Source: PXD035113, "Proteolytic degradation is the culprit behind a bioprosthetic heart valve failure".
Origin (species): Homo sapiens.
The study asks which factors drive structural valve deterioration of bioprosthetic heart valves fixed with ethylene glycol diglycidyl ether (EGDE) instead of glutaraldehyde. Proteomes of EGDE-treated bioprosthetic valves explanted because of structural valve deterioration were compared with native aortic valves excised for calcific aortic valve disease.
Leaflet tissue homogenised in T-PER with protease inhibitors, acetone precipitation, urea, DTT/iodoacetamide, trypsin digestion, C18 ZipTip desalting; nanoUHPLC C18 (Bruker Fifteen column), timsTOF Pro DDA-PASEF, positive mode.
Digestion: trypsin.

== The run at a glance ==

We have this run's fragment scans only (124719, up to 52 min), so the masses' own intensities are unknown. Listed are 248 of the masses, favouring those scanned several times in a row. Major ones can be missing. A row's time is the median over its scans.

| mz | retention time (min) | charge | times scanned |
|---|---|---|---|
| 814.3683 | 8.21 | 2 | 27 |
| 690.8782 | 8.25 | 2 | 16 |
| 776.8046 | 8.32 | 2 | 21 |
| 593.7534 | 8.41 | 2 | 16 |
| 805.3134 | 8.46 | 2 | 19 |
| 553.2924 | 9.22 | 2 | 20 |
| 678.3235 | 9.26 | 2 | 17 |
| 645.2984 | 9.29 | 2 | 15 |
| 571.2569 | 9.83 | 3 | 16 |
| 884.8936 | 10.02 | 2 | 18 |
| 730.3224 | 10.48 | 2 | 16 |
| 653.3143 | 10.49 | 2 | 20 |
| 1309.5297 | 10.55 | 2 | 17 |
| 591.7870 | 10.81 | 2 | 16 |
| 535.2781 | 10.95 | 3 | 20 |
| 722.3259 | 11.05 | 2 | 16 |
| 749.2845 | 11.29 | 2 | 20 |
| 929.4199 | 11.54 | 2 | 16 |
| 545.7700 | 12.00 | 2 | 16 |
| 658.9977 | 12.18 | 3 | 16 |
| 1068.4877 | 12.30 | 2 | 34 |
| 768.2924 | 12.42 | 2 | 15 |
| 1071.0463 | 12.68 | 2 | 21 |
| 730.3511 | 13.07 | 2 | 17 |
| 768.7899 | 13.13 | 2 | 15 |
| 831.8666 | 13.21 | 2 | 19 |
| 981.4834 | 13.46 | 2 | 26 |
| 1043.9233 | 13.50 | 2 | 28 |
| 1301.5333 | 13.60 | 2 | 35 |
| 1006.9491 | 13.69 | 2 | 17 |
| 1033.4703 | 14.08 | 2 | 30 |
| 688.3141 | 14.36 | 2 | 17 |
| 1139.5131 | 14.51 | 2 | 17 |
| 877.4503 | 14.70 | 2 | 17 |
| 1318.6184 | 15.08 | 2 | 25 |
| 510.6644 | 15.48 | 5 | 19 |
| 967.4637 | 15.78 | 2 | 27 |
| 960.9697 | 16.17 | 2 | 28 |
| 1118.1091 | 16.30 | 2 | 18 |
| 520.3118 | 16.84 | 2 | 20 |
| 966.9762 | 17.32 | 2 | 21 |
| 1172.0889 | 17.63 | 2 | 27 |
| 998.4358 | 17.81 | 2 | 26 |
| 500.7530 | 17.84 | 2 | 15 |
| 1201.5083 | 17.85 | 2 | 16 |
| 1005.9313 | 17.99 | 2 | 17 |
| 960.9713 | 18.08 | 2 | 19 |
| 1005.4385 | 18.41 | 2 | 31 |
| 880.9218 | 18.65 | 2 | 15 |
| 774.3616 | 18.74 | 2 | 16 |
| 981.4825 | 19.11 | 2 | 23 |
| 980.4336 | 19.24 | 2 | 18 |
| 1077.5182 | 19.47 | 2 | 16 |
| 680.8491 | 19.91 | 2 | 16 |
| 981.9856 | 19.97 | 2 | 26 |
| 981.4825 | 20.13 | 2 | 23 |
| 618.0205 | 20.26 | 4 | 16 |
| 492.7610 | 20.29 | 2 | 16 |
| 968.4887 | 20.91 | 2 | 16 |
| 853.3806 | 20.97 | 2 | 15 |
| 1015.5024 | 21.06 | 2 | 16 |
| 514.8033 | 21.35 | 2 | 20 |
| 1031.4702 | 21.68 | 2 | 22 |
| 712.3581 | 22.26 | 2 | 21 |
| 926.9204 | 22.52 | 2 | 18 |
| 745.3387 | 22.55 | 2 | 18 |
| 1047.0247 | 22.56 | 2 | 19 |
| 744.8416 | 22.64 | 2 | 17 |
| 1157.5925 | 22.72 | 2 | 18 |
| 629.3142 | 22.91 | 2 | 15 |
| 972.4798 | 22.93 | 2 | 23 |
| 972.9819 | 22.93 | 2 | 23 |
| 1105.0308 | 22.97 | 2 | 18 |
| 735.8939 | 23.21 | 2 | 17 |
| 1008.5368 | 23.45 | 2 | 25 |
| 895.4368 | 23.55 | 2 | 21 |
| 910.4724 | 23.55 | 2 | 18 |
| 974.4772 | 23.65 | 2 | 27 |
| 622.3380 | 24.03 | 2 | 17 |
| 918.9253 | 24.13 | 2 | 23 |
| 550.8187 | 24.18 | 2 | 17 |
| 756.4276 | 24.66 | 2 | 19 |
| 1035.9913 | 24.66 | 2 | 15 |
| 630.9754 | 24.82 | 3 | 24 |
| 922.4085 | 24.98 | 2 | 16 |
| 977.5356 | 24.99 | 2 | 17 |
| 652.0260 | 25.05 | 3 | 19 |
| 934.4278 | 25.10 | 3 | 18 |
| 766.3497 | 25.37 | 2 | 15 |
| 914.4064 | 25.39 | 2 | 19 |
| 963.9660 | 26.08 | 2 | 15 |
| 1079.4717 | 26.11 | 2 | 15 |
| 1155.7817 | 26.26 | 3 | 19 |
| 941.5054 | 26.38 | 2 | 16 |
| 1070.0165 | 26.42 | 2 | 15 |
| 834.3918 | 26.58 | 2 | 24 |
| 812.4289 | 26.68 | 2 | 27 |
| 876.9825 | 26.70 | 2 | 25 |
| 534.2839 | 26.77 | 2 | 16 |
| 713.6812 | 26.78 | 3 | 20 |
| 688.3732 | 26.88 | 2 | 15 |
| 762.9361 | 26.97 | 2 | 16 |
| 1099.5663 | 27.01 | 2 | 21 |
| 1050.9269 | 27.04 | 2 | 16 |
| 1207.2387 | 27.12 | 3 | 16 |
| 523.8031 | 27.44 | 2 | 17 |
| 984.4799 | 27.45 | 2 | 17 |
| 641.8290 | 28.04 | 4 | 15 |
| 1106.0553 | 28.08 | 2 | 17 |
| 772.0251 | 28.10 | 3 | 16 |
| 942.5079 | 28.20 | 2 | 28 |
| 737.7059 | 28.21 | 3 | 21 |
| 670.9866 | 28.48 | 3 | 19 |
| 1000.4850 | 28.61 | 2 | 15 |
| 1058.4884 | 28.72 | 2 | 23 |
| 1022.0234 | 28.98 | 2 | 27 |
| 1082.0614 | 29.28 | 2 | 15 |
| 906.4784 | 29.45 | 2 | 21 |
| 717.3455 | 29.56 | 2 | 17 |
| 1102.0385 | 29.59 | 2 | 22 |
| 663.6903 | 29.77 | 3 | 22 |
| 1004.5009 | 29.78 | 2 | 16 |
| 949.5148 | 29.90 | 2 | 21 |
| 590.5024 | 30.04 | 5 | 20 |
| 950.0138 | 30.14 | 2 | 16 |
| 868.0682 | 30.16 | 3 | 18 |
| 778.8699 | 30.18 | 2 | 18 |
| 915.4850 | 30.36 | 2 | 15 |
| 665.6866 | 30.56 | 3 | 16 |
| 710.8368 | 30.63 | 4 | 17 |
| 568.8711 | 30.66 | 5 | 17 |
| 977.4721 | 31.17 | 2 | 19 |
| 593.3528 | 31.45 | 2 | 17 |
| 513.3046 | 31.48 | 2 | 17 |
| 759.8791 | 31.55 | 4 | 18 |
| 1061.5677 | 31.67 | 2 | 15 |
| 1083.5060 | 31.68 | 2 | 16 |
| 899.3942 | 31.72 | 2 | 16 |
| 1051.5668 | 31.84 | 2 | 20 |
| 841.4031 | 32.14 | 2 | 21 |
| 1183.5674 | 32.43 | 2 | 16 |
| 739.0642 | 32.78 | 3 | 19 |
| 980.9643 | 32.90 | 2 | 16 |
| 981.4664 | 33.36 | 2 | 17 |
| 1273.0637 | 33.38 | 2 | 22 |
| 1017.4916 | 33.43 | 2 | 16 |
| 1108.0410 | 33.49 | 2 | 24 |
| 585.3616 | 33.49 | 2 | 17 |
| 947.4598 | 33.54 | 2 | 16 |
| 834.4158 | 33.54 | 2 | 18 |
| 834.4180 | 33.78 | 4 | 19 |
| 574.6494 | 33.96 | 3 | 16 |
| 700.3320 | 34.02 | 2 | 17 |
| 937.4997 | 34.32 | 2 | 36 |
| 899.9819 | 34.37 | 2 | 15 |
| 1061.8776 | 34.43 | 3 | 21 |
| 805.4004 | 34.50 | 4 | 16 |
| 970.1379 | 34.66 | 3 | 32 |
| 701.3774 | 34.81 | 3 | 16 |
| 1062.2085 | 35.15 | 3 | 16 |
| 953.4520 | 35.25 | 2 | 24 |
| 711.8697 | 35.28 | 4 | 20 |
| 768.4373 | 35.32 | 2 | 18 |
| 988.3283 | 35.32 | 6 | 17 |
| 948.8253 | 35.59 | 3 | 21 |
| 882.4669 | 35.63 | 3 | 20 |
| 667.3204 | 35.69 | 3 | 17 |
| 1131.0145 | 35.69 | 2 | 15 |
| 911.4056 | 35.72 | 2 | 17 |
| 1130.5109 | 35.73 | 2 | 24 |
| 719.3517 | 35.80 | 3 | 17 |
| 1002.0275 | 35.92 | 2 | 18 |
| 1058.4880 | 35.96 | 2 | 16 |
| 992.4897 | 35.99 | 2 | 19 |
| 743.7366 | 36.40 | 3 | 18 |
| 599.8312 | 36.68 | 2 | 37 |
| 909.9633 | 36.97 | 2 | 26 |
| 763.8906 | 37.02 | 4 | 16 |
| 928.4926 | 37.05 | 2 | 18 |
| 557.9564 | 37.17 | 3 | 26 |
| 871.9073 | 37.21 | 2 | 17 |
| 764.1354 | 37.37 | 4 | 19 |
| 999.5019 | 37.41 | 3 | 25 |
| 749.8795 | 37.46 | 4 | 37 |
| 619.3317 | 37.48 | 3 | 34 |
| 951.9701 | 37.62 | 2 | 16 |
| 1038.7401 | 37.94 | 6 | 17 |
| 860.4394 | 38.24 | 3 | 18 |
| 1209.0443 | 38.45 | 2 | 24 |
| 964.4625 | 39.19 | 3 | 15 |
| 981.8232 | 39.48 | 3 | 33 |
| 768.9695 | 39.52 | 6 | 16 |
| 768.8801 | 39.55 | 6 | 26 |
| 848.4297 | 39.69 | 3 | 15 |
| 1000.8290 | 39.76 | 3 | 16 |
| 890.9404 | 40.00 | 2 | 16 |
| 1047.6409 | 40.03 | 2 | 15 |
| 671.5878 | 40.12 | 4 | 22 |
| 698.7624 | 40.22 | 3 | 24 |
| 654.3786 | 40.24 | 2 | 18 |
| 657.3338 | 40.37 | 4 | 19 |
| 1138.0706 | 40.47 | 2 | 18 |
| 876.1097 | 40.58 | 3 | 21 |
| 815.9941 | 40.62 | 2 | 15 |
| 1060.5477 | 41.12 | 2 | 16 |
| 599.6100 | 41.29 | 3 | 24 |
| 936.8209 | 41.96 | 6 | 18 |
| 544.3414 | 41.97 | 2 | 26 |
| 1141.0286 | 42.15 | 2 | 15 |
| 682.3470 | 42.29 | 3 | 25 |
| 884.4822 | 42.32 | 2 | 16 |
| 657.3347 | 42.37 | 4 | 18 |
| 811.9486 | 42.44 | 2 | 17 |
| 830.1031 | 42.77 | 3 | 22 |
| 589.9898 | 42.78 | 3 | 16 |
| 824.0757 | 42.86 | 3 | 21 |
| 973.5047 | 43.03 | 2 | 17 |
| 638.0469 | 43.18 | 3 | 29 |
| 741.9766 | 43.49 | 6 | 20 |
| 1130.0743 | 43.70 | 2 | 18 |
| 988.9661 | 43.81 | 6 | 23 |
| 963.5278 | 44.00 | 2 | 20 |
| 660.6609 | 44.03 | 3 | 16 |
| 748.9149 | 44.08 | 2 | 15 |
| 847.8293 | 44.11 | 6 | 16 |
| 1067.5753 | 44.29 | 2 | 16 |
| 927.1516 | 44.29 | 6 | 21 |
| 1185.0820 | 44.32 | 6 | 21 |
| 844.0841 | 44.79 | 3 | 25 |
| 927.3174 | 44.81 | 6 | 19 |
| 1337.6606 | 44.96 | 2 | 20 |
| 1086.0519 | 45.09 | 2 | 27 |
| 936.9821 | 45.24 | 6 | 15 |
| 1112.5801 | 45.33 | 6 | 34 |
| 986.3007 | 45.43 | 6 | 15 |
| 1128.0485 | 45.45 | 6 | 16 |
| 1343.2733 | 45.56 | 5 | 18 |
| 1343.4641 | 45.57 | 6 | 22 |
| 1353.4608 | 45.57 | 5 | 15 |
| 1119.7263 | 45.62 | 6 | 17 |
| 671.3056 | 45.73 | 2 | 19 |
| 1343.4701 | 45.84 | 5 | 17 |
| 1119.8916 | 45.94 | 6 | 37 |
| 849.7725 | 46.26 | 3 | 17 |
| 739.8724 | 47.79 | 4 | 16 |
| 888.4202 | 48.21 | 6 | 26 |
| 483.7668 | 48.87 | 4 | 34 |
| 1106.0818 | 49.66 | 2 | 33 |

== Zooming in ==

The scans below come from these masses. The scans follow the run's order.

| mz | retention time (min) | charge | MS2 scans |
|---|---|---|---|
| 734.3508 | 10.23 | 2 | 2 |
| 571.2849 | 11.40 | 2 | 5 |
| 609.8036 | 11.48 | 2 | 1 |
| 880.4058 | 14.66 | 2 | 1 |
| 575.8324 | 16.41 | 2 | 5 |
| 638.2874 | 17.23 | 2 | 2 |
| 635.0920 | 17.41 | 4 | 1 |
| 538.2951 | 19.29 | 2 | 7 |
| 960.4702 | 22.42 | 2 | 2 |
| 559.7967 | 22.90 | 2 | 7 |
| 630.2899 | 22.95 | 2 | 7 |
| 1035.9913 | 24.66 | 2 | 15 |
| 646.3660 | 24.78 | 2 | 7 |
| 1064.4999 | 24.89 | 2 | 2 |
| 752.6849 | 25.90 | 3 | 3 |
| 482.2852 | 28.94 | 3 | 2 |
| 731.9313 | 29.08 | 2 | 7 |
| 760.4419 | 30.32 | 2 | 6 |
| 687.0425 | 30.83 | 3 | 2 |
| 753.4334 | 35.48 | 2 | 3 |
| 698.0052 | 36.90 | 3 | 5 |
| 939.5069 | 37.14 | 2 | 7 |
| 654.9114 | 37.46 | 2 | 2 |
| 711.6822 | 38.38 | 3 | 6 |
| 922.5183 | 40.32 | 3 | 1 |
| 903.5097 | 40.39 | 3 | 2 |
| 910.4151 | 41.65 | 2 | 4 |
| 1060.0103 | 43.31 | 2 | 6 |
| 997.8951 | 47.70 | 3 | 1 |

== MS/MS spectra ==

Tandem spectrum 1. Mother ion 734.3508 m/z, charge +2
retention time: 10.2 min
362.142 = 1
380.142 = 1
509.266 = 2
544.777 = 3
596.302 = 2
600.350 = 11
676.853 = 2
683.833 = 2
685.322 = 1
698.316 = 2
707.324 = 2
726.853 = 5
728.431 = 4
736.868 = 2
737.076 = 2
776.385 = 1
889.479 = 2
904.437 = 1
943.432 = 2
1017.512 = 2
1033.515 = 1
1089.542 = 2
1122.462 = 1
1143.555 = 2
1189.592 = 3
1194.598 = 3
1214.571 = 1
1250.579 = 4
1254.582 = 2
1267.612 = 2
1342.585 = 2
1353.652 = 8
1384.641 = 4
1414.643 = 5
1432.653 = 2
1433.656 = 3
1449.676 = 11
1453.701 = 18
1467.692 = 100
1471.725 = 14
What each peak is: {"y5": 600.350, "y6 +K": 728.431, "y8 +EC(cam)": 1017.512, "y8++": 509.266, "y9++ +A": 544.777, "y10 +T": 1189.592, "b3 +DYT": 380.142, "p": 1467.692}
Possible identities:
* DYTAEC(cam)KPQVTR (more likely than not)

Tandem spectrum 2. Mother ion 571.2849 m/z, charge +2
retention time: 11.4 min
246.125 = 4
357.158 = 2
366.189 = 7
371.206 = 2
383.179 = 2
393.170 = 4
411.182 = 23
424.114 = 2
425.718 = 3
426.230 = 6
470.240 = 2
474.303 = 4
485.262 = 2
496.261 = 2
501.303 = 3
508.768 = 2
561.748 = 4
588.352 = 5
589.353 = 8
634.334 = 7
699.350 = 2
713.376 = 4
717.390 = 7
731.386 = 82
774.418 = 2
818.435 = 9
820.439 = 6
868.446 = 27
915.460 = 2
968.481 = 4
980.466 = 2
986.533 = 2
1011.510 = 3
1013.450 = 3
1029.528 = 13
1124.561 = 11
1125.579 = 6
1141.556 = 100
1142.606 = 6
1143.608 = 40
What each peak is: {"y4": 474.303, "y5 +C(cam)": 634.334, "y6 +P": 731.386, "y7 +H": 868.446, "b3 +C(cam)LH": 411.182, "y6-H2O": 713.376, "y7-H2O++": 425.718, "b3-H2O": 393.170, "a2": 246.125, "p": 1141.556, "internal PC(cam)V": 357.158, "internal PC(cam)VI": 470.240}
Possible identities:
* C(cam)LHPC(cam)VISR (almost certain)

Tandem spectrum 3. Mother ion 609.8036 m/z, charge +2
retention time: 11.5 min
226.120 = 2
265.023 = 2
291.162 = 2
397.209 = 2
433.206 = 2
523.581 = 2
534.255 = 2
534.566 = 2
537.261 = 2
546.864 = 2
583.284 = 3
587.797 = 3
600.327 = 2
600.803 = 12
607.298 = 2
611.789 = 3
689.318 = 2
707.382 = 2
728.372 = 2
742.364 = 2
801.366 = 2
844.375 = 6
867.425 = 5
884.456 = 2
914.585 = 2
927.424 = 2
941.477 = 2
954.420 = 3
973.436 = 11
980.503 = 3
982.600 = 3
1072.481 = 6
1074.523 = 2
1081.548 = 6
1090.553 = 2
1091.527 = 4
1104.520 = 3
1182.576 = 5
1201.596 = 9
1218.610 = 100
What each peak is: {"y3 +E(na)VK": 397.209, "y7": 867.425, "y8 +L": 980.503, "y9 +T": 1081.548, "b6": 707.382, "b8 +DE(na)": 973.436, "y5-H2O": 607.298, "p-H2O++": 600.803, "p": 1218.610}
Possible identities:
* HTLNQIDEVK with a sodium ion in place of a proton (+21.982 Da) (unlocalised) (highly likely)

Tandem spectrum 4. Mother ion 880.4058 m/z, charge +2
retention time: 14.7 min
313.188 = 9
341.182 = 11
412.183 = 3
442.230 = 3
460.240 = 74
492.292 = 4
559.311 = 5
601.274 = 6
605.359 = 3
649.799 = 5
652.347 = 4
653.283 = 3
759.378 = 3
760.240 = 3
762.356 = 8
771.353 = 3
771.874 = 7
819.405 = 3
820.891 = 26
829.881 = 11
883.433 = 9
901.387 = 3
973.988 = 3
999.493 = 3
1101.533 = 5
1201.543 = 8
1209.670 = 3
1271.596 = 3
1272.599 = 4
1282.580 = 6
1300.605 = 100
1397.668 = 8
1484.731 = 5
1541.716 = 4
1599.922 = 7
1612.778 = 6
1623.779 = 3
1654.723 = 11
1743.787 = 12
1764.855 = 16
What each peak is: {"y19": 1541.716, "y19++": 771.353, "y20 +A": 1612.778, "y7-NH3": 601.274, "y19-H2O++": 762.356}
Possible identities:
* M(ox)AERGGAGGGPGGAGGGSGQR (less likely)

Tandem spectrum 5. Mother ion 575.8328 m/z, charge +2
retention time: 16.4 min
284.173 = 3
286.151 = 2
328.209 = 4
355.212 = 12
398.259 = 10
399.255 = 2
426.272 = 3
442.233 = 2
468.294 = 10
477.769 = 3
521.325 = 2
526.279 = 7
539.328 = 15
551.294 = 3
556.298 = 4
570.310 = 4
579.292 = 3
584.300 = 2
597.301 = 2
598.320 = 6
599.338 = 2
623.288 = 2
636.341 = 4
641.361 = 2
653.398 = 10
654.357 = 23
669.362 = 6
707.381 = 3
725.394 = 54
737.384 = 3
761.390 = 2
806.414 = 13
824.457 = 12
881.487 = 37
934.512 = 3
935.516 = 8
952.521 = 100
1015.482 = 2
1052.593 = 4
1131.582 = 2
What each peak is: {"y2 +HK": 284.173, "y3 +A": 355.212, "y4 +L": 468.294, "b6": 539.328}
Possible identities:
* ALGSLPSGLAHK (highly likely)

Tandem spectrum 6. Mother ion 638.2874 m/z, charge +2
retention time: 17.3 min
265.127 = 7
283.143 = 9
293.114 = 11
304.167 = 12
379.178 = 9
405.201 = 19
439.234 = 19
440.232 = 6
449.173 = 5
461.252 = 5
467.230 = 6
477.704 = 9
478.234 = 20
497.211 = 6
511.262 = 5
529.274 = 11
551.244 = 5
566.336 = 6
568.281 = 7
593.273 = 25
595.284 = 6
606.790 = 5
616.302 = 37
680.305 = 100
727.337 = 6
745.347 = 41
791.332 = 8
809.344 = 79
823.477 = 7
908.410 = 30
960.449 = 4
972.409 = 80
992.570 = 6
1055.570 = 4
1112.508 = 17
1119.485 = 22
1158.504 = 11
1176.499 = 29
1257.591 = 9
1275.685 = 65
What each peak is: {"y3 +M(ox)GR": 379.178, "y5 +DV": 593.273, "y6 +S": 680.305, "y7 +E": 809.344, "y8 +Y": 972.409, "y9 +F": 1119.485, "y10 +G": 1176.499, "b3 +VGF": 304.167, "b4 +Y": 467.230, "y5-CH4SO": 529.274, "y6-CH4SO": 616.302, "y7-CH4SO": 745.347, "y7-H2O": 791.332, "y8-CH4SO": 908.410, "y8-H2O++": 477.704, "y9-H2O++": 551.244, "y10-CH4SO": 1112.508, "y10-H2O": 1158.504, "a4": 439.234, "internal YE": 293.114, "internal SDVM(ox)": 449.173}
Possible identities:
* VGFYESDVM(ox)GR (almost certain)

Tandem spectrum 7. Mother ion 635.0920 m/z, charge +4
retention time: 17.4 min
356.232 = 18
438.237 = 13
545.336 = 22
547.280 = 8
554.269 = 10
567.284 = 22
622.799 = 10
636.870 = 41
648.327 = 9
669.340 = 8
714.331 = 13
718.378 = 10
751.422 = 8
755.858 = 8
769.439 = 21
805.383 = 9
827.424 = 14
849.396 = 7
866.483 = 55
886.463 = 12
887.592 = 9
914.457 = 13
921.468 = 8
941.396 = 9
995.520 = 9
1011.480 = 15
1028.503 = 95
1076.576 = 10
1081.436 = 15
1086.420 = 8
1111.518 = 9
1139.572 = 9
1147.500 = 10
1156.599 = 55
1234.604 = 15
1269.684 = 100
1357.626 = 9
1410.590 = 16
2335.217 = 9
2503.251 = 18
What each peak is: {"y9++": 545.336, "b6": 714.331, "b7 +I": 827.424, "b8 +S": 914.457, "b9 +N": 1028.503, "b20++": 1139.572, "b9-NH3": 1011.480, "a8": 886.463}
Possible identities:
* LPDNHHISNVTGYLTVLQQFLK (highly likely)
Looks chimeric with: LKNSLFEYQK, 2+, precursor 635.35. Ions: b3 356.232, y3 438.237, y4 567.284, b8 995.520, y9 1156.599

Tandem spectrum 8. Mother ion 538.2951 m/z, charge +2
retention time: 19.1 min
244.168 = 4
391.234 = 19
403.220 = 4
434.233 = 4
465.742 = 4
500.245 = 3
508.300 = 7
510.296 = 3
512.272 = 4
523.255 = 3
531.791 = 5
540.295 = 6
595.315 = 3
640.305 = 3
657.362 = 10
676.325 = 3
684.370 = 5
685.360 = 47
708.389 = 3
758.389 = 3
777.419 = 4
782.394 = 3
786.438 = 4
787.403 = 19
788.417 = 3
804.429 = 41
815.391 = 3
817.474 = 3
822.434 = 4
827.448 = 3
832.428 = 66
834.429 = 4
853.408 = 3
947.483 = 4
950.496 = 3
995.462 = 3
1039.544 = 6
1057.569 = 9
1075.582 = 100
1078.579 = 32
What each peak is: {"y2 +PK": 244.168, "y3 +F": 391.234, "y6 +HFF": 822.434, "b5": 685.360, "b6 +F": 832.428, "a5": 657.362, "a6": 804.429, "p": 1075.582, "internal PHFFF": 676.325}
Possible identities:
* RPHFFFPK (highly likely)

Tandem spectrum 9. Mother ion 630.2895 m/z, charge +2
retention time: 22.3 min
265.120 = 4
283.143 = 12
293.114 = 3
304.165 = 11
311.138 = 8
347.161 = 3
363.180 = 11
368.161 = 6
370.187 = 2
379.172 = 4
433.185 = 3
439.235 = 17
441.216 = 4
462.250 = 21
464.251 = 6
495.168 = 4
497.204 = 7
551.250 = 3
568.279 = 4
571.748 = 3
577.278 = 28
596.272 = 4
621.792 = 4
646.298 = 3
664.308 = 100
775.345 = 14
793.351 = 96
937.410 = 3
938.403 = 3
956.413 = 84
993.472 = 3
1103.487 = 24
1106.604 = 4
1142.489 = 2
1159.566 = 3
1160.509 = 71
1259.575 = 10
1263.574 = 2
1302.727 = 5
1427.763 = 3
Relative to scan 6, this peptide measures about 16.00 Da lighter. Shared peaks include that scan's b3. Moved by the same mass: that scan's y3 to 363.180, y5 to 577.278, y6 to 664.308, y7 to 793.351, y8 to 956.413.
What each peak is: {"y3 +MGR": 363.180, "y4 +V": 462.250, "y5 +D": 577.278, "y6 +S": 664.308, "y7 +E": 793.351, "y8 +Y": 956.413, "y9 +F": 1103.487, "y10 +G": 1160.509, "b3 +VGF": 304.165, "b5 +YE": 596.272, "y6-H2O": 646.298, "y7-H2O": 775.345, "y8-H2O": 938.403, "y10-H2O": 1142.489, "y10-H2O++": 571.748, "a5": 568.279, "p": 1259.575, "internal YE-CO": 265.120, "internal FY-CO": 283.143, "internal YE": 293.114, "internal FY": 311.138, "internal GFY": 368.161, "internal GFYE": 497.204}
Possible identities:
* VGFYESDVMGR (almost certain)

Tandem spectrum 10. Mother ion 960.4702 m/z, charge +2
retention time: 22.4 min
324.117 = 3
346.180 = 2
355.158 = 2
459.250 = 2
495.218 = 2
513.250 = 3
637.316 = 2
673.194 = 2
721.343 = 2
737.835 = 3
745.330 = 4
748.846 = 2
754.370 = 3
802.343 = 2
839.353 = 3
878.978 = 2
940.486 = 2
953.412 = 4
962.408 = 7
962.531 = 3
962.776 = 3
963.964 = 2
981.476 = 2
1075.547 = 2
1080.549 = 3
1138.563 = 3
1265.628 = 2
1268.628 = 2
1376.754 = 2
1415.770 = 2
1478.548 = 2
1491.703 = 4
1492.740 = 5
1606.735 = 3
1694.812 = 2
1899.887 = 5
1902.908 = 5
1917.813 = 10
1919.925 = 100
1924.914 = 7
What each peak is: {"y8": 981.476, "y9 +V": 1080.549, "y11 +QG": 1265.628, "y13 +PE": 1491.703, "y14 +D": 1606.735, "b12": 1268.628, "y13-NH3++": 737.835, "b6-H2O": 637.316}
Possible identities:
* LLSDPEQGVEVTGQYER (more likely than not)

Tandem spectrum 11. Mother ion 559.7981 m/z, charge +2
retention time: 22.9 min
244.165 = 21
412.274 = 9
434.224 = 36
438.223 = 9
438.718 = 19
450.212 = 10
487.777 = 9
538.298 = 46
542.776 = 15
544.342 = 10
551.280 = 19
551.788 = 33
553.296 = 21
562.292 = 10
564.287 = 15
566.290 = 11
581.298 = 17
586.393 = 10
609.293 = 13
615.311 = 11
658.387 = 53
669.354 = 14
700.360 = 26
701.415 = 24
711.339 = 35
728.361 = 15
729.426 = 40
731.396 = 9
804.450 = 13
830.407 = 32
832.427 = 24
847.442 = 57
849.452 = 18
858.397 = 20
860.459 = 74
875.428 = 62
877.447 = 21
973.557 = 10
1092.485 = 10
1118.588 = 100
What each peak is: {"y2 +PK": 244.165, "y4 +FF": 538.298, "b3 +(carb)-RPH": 434.224, "b4 +F": 581.298, "b5 +F": 728.361, "b6 +F": 875.428, "b6++": 438.223, "b5-NH3": 711.339, "b6-NH3": 858.397, "a4": 553.296, "p-NH3++": 551.280, "p": 1118.588}
Possible identities:
* (carb)-RPHFFFPK (about even)

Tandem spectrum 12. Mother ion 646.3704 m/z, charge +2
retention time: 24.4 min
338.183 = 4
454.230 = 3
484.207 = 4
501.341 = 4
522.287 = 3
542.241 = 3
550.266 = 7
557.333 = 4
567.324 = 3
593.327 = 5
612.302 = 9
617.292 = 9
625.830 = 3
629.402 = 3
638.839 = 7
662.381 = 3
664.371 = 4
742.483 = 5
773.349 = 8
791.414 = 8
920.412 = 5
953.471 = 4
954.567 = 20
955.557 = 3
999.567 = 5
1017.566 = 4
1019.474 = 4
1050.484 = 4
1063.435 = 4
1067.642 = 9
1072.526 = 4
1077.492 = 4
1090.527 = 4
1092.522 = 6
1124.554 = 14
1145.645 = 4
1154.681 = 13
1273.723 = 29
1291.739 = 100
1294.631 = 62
What each peak is: {"y4": 501.341, "y5 +Q": 629.402, "y6 +I": 742.483, "y8 +PD": 954.567, "y9 +L": 1067.642, "y10 +S": 1154.681, "b3 +HSL": 338.183, "b5 +PD": 550.266, "b7 +IQ": 791.414, "b9 +LL": 1017.566, "b10 +Q": 1145.645, "b9-H2O": 999.567, "p": 1291.739, "internal PDIQ": 454.230}
Possible identities:
* HSLPDIQLLQK (almost certain)

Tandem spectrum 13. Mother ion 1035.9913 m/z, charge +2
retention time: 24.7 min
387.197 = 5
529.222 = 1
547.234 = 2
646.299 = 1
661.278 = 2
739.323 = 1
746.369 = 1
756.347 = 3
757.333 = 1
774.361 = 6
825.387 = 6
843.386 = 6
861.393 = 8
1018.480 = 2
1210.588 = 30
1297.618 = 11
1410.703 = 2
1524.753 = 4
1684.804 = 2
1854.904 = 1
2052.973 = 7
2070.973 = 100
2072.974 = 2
What each peak is: {"y3 +PDR": 387.197, "y5 +C(cam)V": 646.299, "y10": 1210.588, "y12 +LS": 1410.703, "y13 +N": 1524.753, "y17": 1854.904, "b6": 547.234, "b7 +N": 661.278, "b8 +L": 774.361, "b9 +S": 861.393, "b13": 1297.618, "b16 +QC(cam)V": 1684.804, "b6-H2O": 529.222, "b8-H2O": 756.347, "b8-NH3": 757.333, "b9-H2O": 843.386, "a8": 746.369, "p": 2070.973}
Possible identities:
* SEGSSVNLSPPLEQC(cam)VPDR (highly likely)

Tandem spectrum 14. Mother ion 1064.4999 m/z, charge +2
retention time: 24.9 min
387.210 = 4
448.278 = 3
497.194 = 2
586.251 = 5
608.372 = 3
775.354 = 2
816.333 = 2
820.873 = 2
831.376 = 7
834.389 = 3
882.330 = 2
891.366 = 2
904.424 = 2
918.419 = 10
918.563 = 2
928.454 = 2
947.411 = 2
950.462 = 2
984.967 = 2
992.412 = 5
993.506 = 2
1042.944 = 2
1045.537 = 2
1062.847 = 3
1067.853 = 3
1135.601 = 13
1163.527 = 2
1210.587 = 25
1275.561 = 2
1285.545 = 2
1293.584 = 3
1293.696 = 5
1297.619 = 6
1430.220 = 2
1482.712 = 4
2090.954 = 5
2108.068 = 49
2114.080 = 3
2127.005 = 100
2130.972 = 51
What each peak is: {"y10": 1210.587, "y11 +S": 1297.619, "b8": 831.376, "b9 +S": 918.419, "b14": 1482.712, "b6-H2O": 586.251}
Possible identities:
* (cam)-SEGSSVNLSPPLEQC(cam)VPDR (less likely)

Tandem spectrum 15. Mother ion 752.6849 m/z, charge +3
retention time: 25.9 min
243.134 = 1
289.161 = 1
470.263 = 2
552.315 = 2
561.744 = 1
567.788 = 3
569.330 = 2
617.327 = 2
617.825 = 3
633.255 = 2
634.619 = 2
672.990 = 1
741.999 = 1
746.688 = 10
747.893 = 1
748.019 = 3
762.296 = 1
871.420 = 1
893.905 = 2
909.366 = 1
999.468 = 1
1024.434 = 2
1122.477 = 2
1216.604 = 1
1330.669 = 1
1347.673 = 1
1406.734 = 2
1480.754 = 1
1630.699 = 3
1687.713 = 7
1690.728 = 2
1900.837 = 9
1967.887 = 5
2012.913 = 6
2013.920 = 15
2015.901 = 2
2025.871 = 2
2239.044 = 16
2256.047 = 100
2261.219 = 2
What each peak is: {"y2 +NR": 289.161, "y5 +DND": 633.255, "y6 +E": 762.296, "y7 +F": 909.366, "y9 +VN": 1122.477, "y9++": 561.744, "y13": 1630.699, "y14 +G": 1687.713, "y15++ +V": 893.905, "y16 +N": 1900.837, "y17 +I": 2013.920, "b2 +EI": 243.134, "b4 +IN": 470.263, "b5 +V": 569.330, "b10++": 567.788, "b11++ +V": 617.327, "b12 +N": 1347.673, "b13++ +F": 747.893, "b17": 1967.887, "b11-NH3": 1216.604, "b12-NH3": 1330.669, "p-H2O+++": 746.688, "p": 2256.047}
Possible identities:
* EIINVGHSFHVNFEDNDNR (almost certain)

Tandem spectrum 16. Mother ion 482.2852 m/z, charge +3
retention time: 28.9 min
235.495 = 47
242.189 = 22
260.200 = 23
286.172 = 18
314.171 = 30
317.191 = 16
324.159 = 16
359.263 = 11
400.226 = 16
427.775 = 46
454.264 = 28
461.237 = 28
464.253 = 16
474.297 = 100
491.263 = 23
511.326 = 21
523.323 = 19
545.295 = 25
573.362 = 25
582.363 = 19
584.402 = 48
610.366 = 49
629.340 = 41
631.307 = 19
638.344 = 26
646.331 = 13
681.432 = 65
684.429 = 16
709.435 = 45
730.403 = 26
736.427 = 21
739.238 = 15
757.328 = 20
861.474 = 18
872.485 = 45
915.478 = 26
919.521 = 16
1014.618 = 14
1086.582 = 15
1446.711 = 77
What each peak is: {"y2 +LK": 260.200, "y3 +V": 359.263, "y4 +D": 474.297, "y5 +V": 573.362, "y6 +Y": 736.427, "b6": 610.366, "b7 +V": 709.435, "b8 +Y": 872.485, "b10 +VD": 1086.582, "y2-H2O": 242.189, "a6": 582.363, "a7": 681.432, "internal VDV": 314.171}
Possible identities:
* VKDLAT(-h2o)VYVDVLK (about even)
* VKD(-h2o)LATVYVDVLK (about even)

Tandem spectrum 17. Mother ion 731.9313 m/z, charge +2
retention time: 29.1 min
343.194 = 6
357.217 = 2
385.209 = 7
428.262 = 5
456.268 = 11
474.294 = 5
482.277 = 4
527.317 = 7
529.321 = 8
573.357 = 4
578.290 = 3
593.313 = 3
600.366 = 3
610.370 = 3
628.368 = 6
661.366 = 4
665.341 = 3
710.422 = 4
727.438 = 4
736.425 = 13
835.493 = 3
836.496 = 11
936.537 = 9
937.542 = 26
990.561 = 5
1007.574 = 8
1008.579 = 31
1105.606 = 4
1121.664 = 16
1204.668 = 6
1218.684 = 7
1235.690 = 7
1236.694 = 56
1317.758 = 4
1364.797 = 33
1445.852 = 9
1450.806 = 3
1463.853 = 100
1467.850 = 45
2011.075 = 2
What each peak is: {"y4": 474.294, "y5 +V": 573.357, "y6 +Y": 736.425, "y7 +V": 835.493, "y8 +T": 936.537, "y9 +A": 1007.574, "y11 +DL": 1235.690, "b3 +VKD": 343.194, "b5 +LA": 527.317, "b6 +T": 628.368, "b7 +V": 727.438, "y9-NH3": 990.561, "y11-NH3": 1218.684, "b7-NH3": 710.422}
Possible identities:
* VKDLATVYVDVLK (almost certain)

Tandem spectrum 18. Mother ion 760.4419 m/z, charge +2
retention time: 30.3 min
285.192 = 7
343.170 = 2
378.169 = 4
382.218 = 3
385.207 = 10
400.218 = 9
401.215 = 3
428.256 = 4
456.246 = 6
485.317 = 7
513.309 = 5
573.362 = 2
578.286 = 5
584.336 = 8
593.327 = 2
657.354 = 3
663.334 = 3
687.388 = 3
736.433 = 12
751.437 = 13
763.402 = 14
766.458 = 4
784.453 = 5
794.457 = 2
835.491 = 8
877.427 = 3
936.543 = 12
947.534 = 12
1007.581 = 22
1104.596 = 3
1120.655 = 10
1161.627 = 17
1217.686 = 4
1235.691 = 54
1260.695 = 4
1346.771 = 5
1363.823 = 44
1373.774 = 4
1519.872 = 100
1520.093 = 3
Compared with scan 17, the neutral mass is about 57.02 Da heavier. Recurring here: that scan's y5, y6, y7, y8, y9 and y11. Moved by the same mass: that scan's b3 to 400.218, b5 to 584.336, b7 to 784.453.
What each peak is: {"y5": 573.362, "y6 +Y": 736.433, "y7 +V": 835.491, "y8 +T": 936.543, "y9 +A": 1007.581, "y10 +L": 1120.655, "y11 +D": 1235.691, "b2 +VK(cam)": 285.192, "b3 +D": 400.218, "b4 +L": 513.309, "b5 +A": 584.336, "b7 +TV": 784.453, "b8 +Y": 947.534, "b10 +VD": 1161.627, "b11 +V": 1260.695, "b12 +L": 1373.774, "b12++": 687.388, "y11-H2O": 1217.686, "b7-H2O": 766.458, "p-H2O++": 751.437, "p": 1519.872, "internal YVD": 378.169}
Possible identities:
* VK(cam)DLATVYVDVLK (about even)
* (cam)-VKDLATVYVDVLK (less likely)

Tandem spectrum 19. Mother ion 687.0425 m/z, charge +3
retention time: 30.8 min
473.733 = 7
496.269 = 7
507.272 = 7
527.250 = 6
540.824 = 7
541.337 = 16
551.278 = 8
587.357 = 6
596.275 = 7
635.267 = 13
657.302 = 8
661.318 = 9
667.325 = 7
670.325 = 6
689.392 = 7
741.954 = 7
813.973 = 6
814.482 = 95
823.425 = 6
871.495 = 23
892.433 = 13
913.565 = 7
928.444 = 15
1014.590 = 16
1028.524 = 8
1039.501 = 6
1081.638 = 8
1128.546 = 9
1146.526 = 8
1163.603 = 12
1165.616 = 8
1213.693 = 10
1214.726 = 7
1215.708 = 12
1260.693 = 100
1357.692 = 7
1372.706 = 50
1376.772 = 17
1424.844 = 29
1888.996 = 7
What each peak is: {"y7": 814.482, "y9 +TV": 1014.590, "y11 +TV": 1214.726, "y13 +PI": 1424.844, "y17": 1888.996, "b5": 635.267, "b8-H2O": 928.444, "b10-H2O": 1128.546}
Possible identities:
* (cam)-LFDSDPITVTVPVEVSRK (less likely)

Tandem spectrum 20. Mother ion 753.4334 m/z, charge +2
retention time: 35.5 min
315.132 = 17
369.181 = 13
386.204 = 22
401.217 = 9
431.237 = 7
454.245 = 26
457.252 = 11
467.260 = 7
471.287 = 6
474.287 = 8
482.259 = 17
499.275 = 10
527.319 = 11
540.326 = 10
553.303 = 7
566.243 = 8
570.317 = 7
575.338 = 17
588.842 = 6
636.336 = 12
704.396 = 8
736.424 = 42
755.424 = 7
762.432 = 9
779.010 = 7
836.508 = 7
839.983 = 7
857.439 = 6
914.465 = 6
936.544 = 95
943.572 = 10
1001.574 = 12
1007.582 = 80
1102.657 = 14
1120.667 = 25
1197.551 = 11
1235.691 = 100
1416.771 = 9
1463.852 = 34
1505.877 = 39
Compared with scan 17, the neutral mass is about 43.00 Da heavier. Recurring here: that scan's y4, y6, y8, y9 and y11. Moved by the same mass: that scan's b3 to 386.204, b5 to 570.317.
What each peak is: {"y4": 474.287, "y6 +YV": 736.424, "y8 +TV": 936.544, "y9 +A": 1007.582, "y10 +L": 1120.667, "y11 +D": 1235.691, "b3 +VK(carb)D": 386.204, "b5 +LA": 570.317, "b8++ +TVY": 467.260, "y10-H2O": 1102.657, "b3-NH3": 369.181, "b4-NH3": 482.259, "b5-NH3": 553.303}
Possible identities:
* VK(carb)DLATVYVDVLK (more likely than not)
* (carb)-VKDLATVYVDVLK (less likely)

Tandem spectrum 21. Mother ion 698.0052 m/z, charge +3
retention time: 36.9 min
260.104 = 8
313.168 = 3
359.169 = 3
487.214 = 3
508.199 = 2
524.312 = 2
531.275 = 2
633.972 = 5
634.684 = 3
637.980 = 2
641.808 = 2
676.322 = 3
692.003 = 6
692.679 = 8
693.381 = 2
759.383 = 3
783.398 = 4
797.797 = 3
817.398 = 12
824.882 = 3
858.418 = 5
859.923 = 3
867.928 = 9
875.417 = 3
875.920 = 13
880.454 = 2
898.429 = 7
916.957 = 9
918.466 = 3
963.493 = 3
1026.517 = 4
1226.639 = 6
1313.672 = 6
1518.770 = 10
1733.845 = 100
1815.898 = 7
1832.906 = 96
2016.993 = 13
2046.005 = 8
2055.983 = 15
What each peak is: {"y6": 783.398, "y7 +D": 898.429, "y8 +K": 1026.517, "y10 +SL": 1226.639, "y11 +S": 1313.672, "y13++ +GF": 759.383, "y15 +TD": 1733.845, "y16 +V": 1832.906, "y16++": 916.957, "b2 +GW(ox)": 260.104, "b3 +V": 359.169, "y15-H2O++": 858.418, "p-H2O+++": 692.003}
Possible identities:
* GW(ox)VTDGFSSLKDYWSTVK (about even)

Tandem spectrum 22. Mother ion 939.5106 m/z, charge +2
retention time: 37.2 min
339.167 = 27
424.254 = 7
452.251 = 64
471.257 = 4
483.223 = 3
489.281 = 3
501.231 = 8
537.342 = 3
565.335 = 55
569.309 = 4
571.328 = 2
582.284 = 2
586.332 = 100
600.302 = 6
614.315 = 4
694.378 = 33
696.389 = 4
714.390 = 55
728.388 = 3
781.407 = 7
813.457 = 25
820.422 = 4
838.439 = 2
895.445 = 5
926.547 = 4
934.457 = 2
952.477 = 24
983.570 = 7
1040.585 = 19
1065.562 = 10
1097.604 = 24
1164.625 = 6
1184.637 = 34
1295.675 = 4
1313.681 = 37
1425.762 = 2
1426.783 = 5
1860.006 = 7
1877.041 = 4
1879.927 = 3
What each peak is: none
Possible identities: none found

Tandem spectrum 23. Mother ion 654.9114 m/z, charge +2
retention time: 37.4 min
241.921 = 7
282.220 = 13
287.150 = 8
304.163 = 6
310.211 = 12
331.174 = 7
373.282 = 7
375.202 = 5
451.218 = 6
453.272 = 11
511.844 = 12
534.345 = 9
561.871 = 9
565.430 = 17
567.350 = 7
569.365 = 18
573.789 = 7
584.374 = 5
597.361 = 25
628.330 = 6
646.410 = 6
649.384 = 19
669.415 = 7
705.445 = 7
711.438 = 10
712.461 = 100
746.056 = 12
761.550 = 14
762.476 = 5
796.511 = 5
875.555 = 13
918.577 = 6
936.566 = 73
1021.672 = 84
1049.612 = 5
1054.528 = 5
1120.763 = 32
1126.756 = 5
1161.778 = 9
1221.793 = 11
What each peak is: {"y3 +IIK": 373.282, "y6 +PEI": 712.461, "y9 +LT(-h2o)I": 1021.672, "y11 +TV": 1221.793, "b6": 597.361, "b10": 1049.612, "a6": 569.365, "p-NH3++": 646.410, "internal LT(-h2o)I": 310.211, "internal IPEI": 453.272}
Possible identities:
* STVLT(-h2o)IPEIIIK (less likely)

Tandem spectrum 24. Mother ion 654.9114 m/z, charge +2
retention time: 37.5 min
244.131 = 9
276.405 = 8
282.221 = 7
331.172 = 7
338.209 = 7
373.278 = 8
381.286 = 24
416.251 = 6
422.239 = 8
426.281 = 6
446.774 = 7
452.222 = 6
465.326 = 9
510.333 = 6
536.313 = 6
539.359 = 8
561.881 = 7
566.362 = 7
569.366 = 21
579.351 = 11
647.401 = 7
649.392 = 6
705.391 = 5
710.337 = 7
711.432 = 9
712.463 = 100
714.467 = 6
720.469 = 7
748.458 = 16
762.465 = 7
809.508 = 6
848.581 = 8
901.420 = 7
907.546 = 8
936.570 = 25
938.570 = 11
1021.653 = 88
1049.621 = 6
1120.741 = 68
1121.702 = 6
What each peak is: none
Possible identities: not identified

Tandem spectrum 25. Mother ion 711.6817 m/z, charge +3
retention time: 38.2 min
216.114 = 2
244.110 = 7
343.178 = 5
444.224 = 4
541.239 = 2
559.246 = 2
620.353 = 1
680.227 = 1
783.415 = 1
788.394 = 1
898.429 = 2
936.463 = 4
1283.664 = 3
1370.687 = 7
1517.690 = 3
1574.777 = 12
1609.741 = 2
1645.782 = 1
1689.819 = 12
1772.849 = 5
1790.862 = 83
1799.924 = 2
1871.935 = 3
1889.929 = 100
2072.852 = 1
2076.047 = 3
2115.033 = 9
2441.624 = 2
What each peak is: {"y6": 783.415, "y7 +D": 898.429, "y10 +SLK(cam)": 1283.664, "y11 +S": 1370.687, "y13 +GF": 1574.777, "y14 +D": 1689.819, "y15 +T": 1790.862, "y16 +V": 1889.929, "y17 +W": 2076.047, "b2 +GW": 244.110, "b3 +V": 343.178, "b4 +T": 444.224, "b5 +D": 559.246, "y15-H2O": 1772.849, "y16-H2O": 1871.935, "y16-H2O++": 936.463, "b5-H2O": 541.239, "a2": 216.114}
Possible identities:
* GWVTDGFSSLK(cam)DYWSTVK (more likely than not)

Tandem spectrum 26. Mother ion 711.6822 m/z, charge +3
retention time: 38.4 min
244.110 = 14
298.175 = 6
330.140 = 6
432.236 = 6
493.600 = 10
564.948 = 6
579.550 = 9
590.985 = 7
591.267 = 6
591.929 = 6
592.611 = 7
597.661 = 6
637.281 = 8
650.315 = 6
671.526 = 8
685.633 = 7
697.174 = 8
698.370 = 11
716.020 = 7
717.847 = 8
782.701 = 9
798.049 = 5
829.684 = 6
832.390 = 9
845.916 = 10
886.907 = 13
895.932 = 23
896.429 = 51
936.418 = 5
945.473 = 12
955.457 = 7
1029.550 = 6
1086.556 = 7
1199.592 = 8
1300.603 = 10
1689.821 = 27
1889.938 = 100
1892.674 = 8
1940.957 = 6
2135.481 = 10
What each peak is: {"y7": 955.457, "y14": 1689.821, "y15++ +T": 895.932, "y16 +V": 1889.938, "y16++": 945.473, "b2 +GW": 244.110}
Possible identities:
* GWVTDGFSSLKD(cam)YWSTVK (less likely)

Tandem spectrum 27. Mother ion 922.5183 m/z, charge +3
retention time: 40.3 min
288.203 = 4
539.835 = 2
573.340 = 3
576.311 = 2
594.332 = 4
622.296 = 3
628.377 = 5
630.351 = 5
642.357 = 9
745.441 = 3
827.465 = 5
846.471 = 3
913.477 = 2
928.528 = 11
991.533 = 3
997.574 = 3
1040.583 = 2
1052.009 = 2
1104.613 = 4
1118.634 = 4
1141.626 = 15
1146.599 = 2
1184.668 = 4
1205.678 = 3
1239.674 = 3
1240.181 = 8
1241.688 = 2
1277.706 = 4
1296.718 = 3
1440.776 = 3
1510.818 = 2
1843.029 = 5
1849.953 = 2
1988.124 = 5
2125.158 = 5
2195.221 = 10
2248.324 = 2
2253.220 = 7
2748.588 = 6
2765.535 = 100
What each peak is: {"y2 +LR": 288.203, "y6": 642.357, "y7 +K(cam)": 827.465, "y8 +T": 928.528, "y11++ +LTL": 628.377, "y19": 1988.124, "y20 +H": 2125.158, "y22 +GA": 2253.220, "y24++ +LL": 1240.181, "b12": 991.533, "b13 +I": 1104.613, "b14 +T": 1205.678, "b17 +AYA": 1510.818, "b23": 2195.221, "b26++ +PAD": 1239.674, "b14-H2O++": 594.332, "p": 2765.535}
Possible identities:
* ASAGLLGAHAAAITAYALTLTK(cam)APADLR (about even)

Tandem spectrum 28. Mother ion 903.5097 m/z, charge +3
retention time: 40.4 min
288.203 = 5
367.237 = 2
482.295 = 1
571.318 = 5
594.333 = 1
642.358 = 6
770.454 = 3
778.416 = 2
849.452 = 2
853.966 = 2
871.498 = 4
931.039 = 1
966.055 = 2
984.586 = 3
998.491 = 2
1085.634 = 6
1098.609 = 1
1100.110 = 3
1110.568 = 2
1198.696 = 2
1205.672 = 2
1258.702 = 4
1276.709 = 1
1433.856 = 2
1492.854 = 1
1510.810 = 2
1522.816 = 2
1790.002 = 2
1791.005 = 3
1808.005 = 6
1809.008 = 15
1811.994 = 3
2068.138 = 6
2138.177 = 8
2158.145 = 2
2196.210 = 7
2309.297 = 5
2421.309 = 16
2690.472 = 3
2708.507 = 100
What each peak is: {"y2 +LR": 288.203, "y5 +PAD": 571.318, "y6 +A": 642.358, "y7 +K": 770.454, "y8 +T": 871.498, "y9 +L": 984.586, "y10 +T": 1085.634, "y11 +L": 1198.696, "y19++": 966.055, "y20 +H": 2068.138, "y22 +GA": 2196.210, "y22++": 1098.609, "y23 +L": 2309.297, "b9": 778.416, "b10 +A": 849.452, "b14": 1205.672, "b15 +A": 1276.709, "b17 +YA": 1510.810, "b23": 2138.177, "b26 +PAD": 2421.309, "b14-H2O++": 594.333, "b15-H2O": 1258.702, "b19-H2O++": 853.966, "p": 2708.507}
Possible identities:
* ASAGLLGAHAAAITAYALTLTKAPADLR (almost certain)

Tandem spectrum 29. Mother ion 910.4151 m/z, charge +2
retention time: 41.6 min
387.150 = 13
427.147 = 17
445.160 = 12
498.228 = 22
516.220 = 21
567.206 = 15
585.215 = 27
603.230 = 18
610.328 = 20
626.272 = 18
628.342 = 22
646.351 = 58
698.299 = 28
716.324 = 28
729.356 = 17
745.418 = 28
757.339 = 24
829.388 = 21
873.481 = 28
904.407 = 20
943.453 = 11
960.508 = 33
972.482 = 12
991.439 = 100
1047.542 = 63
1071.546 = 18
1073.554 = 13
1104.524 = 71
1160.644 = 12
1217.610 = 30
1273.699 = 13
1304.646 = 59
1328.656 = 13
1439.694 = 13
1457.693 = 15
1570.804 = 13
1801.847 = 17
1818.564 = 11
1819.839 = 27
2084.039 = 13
What each peak is: {"y6": 757.339, "y7 +F": 904.407, "y8 +S": 991.439, "y9 +L": 1104.524, "y10 +L": 1217.610, "y11 +S": 1304.646, "b4": 445.160, "b6 +AS": 603.230, "b8 +LL": 829.388, "b4-H2O": 427.147, "b6-H2O": 585.215, "b7-H2O": 698.299, "p": 1819.839, "internal AEDA": 387.150}
Possible identities:
* EAEDASLLSFMQGYMK (highly likely)

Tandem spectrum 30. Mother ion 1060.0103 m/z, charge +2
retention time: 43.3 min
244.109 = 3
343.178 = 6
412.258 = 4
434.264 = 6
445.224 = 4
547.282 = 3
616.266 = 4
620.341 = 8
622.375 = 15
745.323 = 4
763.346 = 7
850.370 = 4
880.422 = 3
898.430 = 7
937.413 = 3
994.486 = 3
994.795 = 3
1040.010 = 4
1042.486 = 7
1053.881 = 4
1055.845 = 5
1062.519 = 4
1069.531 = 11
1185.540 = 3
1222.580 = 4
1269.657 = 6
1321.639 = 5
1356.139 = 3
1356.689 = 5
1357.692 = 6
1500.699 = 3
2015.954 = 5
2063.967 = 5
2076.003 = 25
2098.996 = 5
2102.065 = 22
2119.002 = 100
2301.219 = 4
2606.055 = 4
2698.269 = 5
What each peak is: {"y4": 434.264, "y5 +W": 620.341, "y7 +DY": 898.430, "y8 +K(carb)": 1069.531, "y10 +SL": 1269.657, "y11 +S": 1356.689, "b2 +GW": 244.109, "b3 +V": 343.178, "b6 +TDG": 616.266, "b7 +F": 763.346, "b8 +S": 850.370, "b9 +S": 937.413, "y7-H2O": 880.422, "b7-H2O": 745.323, "y11 13C": 1357.692}
Possible identities:
* GWVTDGFSSLK(carb)DYWSTVK (highly likely)

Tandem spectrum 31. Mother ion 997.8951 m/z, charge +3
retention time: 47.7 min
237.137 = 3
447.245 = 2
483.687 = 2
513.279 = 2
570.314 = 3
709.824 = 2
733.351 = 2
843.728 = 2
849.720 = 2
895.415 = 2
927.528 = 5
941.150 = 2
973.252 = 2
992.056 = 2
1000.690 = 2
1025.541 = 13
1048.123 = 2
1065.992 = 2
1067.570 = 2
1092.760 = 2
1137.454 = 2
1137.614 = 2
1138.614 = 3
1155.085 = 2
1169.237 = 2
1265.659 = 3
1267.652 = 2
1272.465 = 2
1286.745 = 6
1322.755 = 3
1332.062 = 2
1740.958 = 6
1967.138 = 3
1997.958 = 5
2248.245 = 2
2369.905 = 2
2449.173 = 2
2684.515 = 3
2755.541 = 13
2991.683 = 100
What each peak is: {"y9": 1025.541, "y9++": 513.279, "y10 +I": 1138.614, "y12 +AL": 1322.755, "y19++": 1067.570, "y24": 2684.515, "y25 +A": 2755.541, "b2 +VH": 237.137, "b16": 1740.958, "b17++ +L": 927.528, "b18 +I": 1967.138, "p": 2991.683}
Possible identities:
* VHANPLLIDVVTYLVALIPEPSAQQLR with a sodium ion in place of a proton (+21.982 Da); the site is not settled (about even)

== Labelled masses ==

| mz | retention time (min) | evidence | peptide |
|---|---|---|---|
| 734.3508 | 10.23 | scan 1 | DYTAEC(cam)KPQVTR (uncertain) |
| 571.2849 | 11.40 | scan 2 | C(cam)LHPC(cam)VISR |
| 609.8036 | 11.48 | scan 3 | HTLNQIDEVK plus a sodium ion in place of a proton (+21.982 Da), site not determined |
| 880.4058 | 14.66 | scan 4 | M(ox)AERGGAGGGPGGAGGGSGQR (only a guess) |
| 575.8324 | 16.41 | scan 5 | ALGSLPSGLAHK |
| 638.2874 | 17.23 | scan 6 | VGFYESDVM(ox)GR |
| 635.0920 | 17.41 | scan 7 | LPDNHHISNVTGYLTVLQQFLK |
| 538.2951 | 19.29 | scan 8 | RPHFFFPK |
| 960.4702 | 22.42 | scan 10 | LLSDPEQGVEVTGQYER (uncertain) |
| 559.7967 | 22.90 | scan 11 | (carb)-RPHFFFPK (only a guess) |
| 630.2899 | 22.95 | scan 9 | VGFYESDVMGR |
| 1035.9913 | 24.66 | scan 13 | SEGSSVNLSPPLEQC(cam)VPDR |
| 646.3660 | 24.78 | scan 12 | HSLPDIQLLQK |
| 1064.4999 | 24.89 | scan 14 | (cam)-SEGSSVNLSPPLEQC(cam)VPDR (only a guess) |
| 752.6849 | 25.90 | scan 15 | EIINVGHSFHVNFEDNDNR |
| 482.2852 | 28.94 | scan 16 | VKDLAT(-h2o)VYVDVLK (site uncertain) |
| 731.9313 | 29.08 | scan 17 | VKDLATVYVDVLK |
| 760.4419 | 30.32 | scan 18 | VK(cam)DLATVYVDVLK (uncertain) |
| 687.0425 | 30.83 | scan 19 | (cam)-LFDSDPITVTVPVEVSRK (only a guess) |
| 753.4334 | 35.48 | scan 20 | VK(carb)DLATVYVDVLK (site uncertain) |
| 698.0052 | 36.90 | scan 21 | GW(ox)VTDGFSSLKDYWSTVK (only a guess) |
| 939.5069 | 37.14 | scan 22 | unlabelled |
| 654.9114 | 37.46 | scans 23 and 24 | STVLT(-h2o)IPEIIIK (only a guess) |
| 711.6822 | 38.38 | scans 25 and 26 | GWVTDGFSSLK(cam)DYWSTVK (uncertain) |
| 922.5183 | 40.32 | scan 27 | ASAGLLGAHAAAITAYALTLTK(cam)APADLR (only a guess) |
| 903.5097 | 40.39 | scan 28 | ASAGLLGAHAAAITAYALTLTKAPADLR |
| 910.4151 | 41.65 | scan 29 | EAEDASLLSFMQGYMK |
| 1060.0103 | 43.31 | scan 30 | GWVTDGFSSLK(carb)DYWSTVK |
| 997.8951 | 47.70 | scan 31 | VHANPLLIDVVTYLVALIPEPSAQQLR plus a sodium ion in place of a proton (+21.982 Da), site not determined (only a guess) |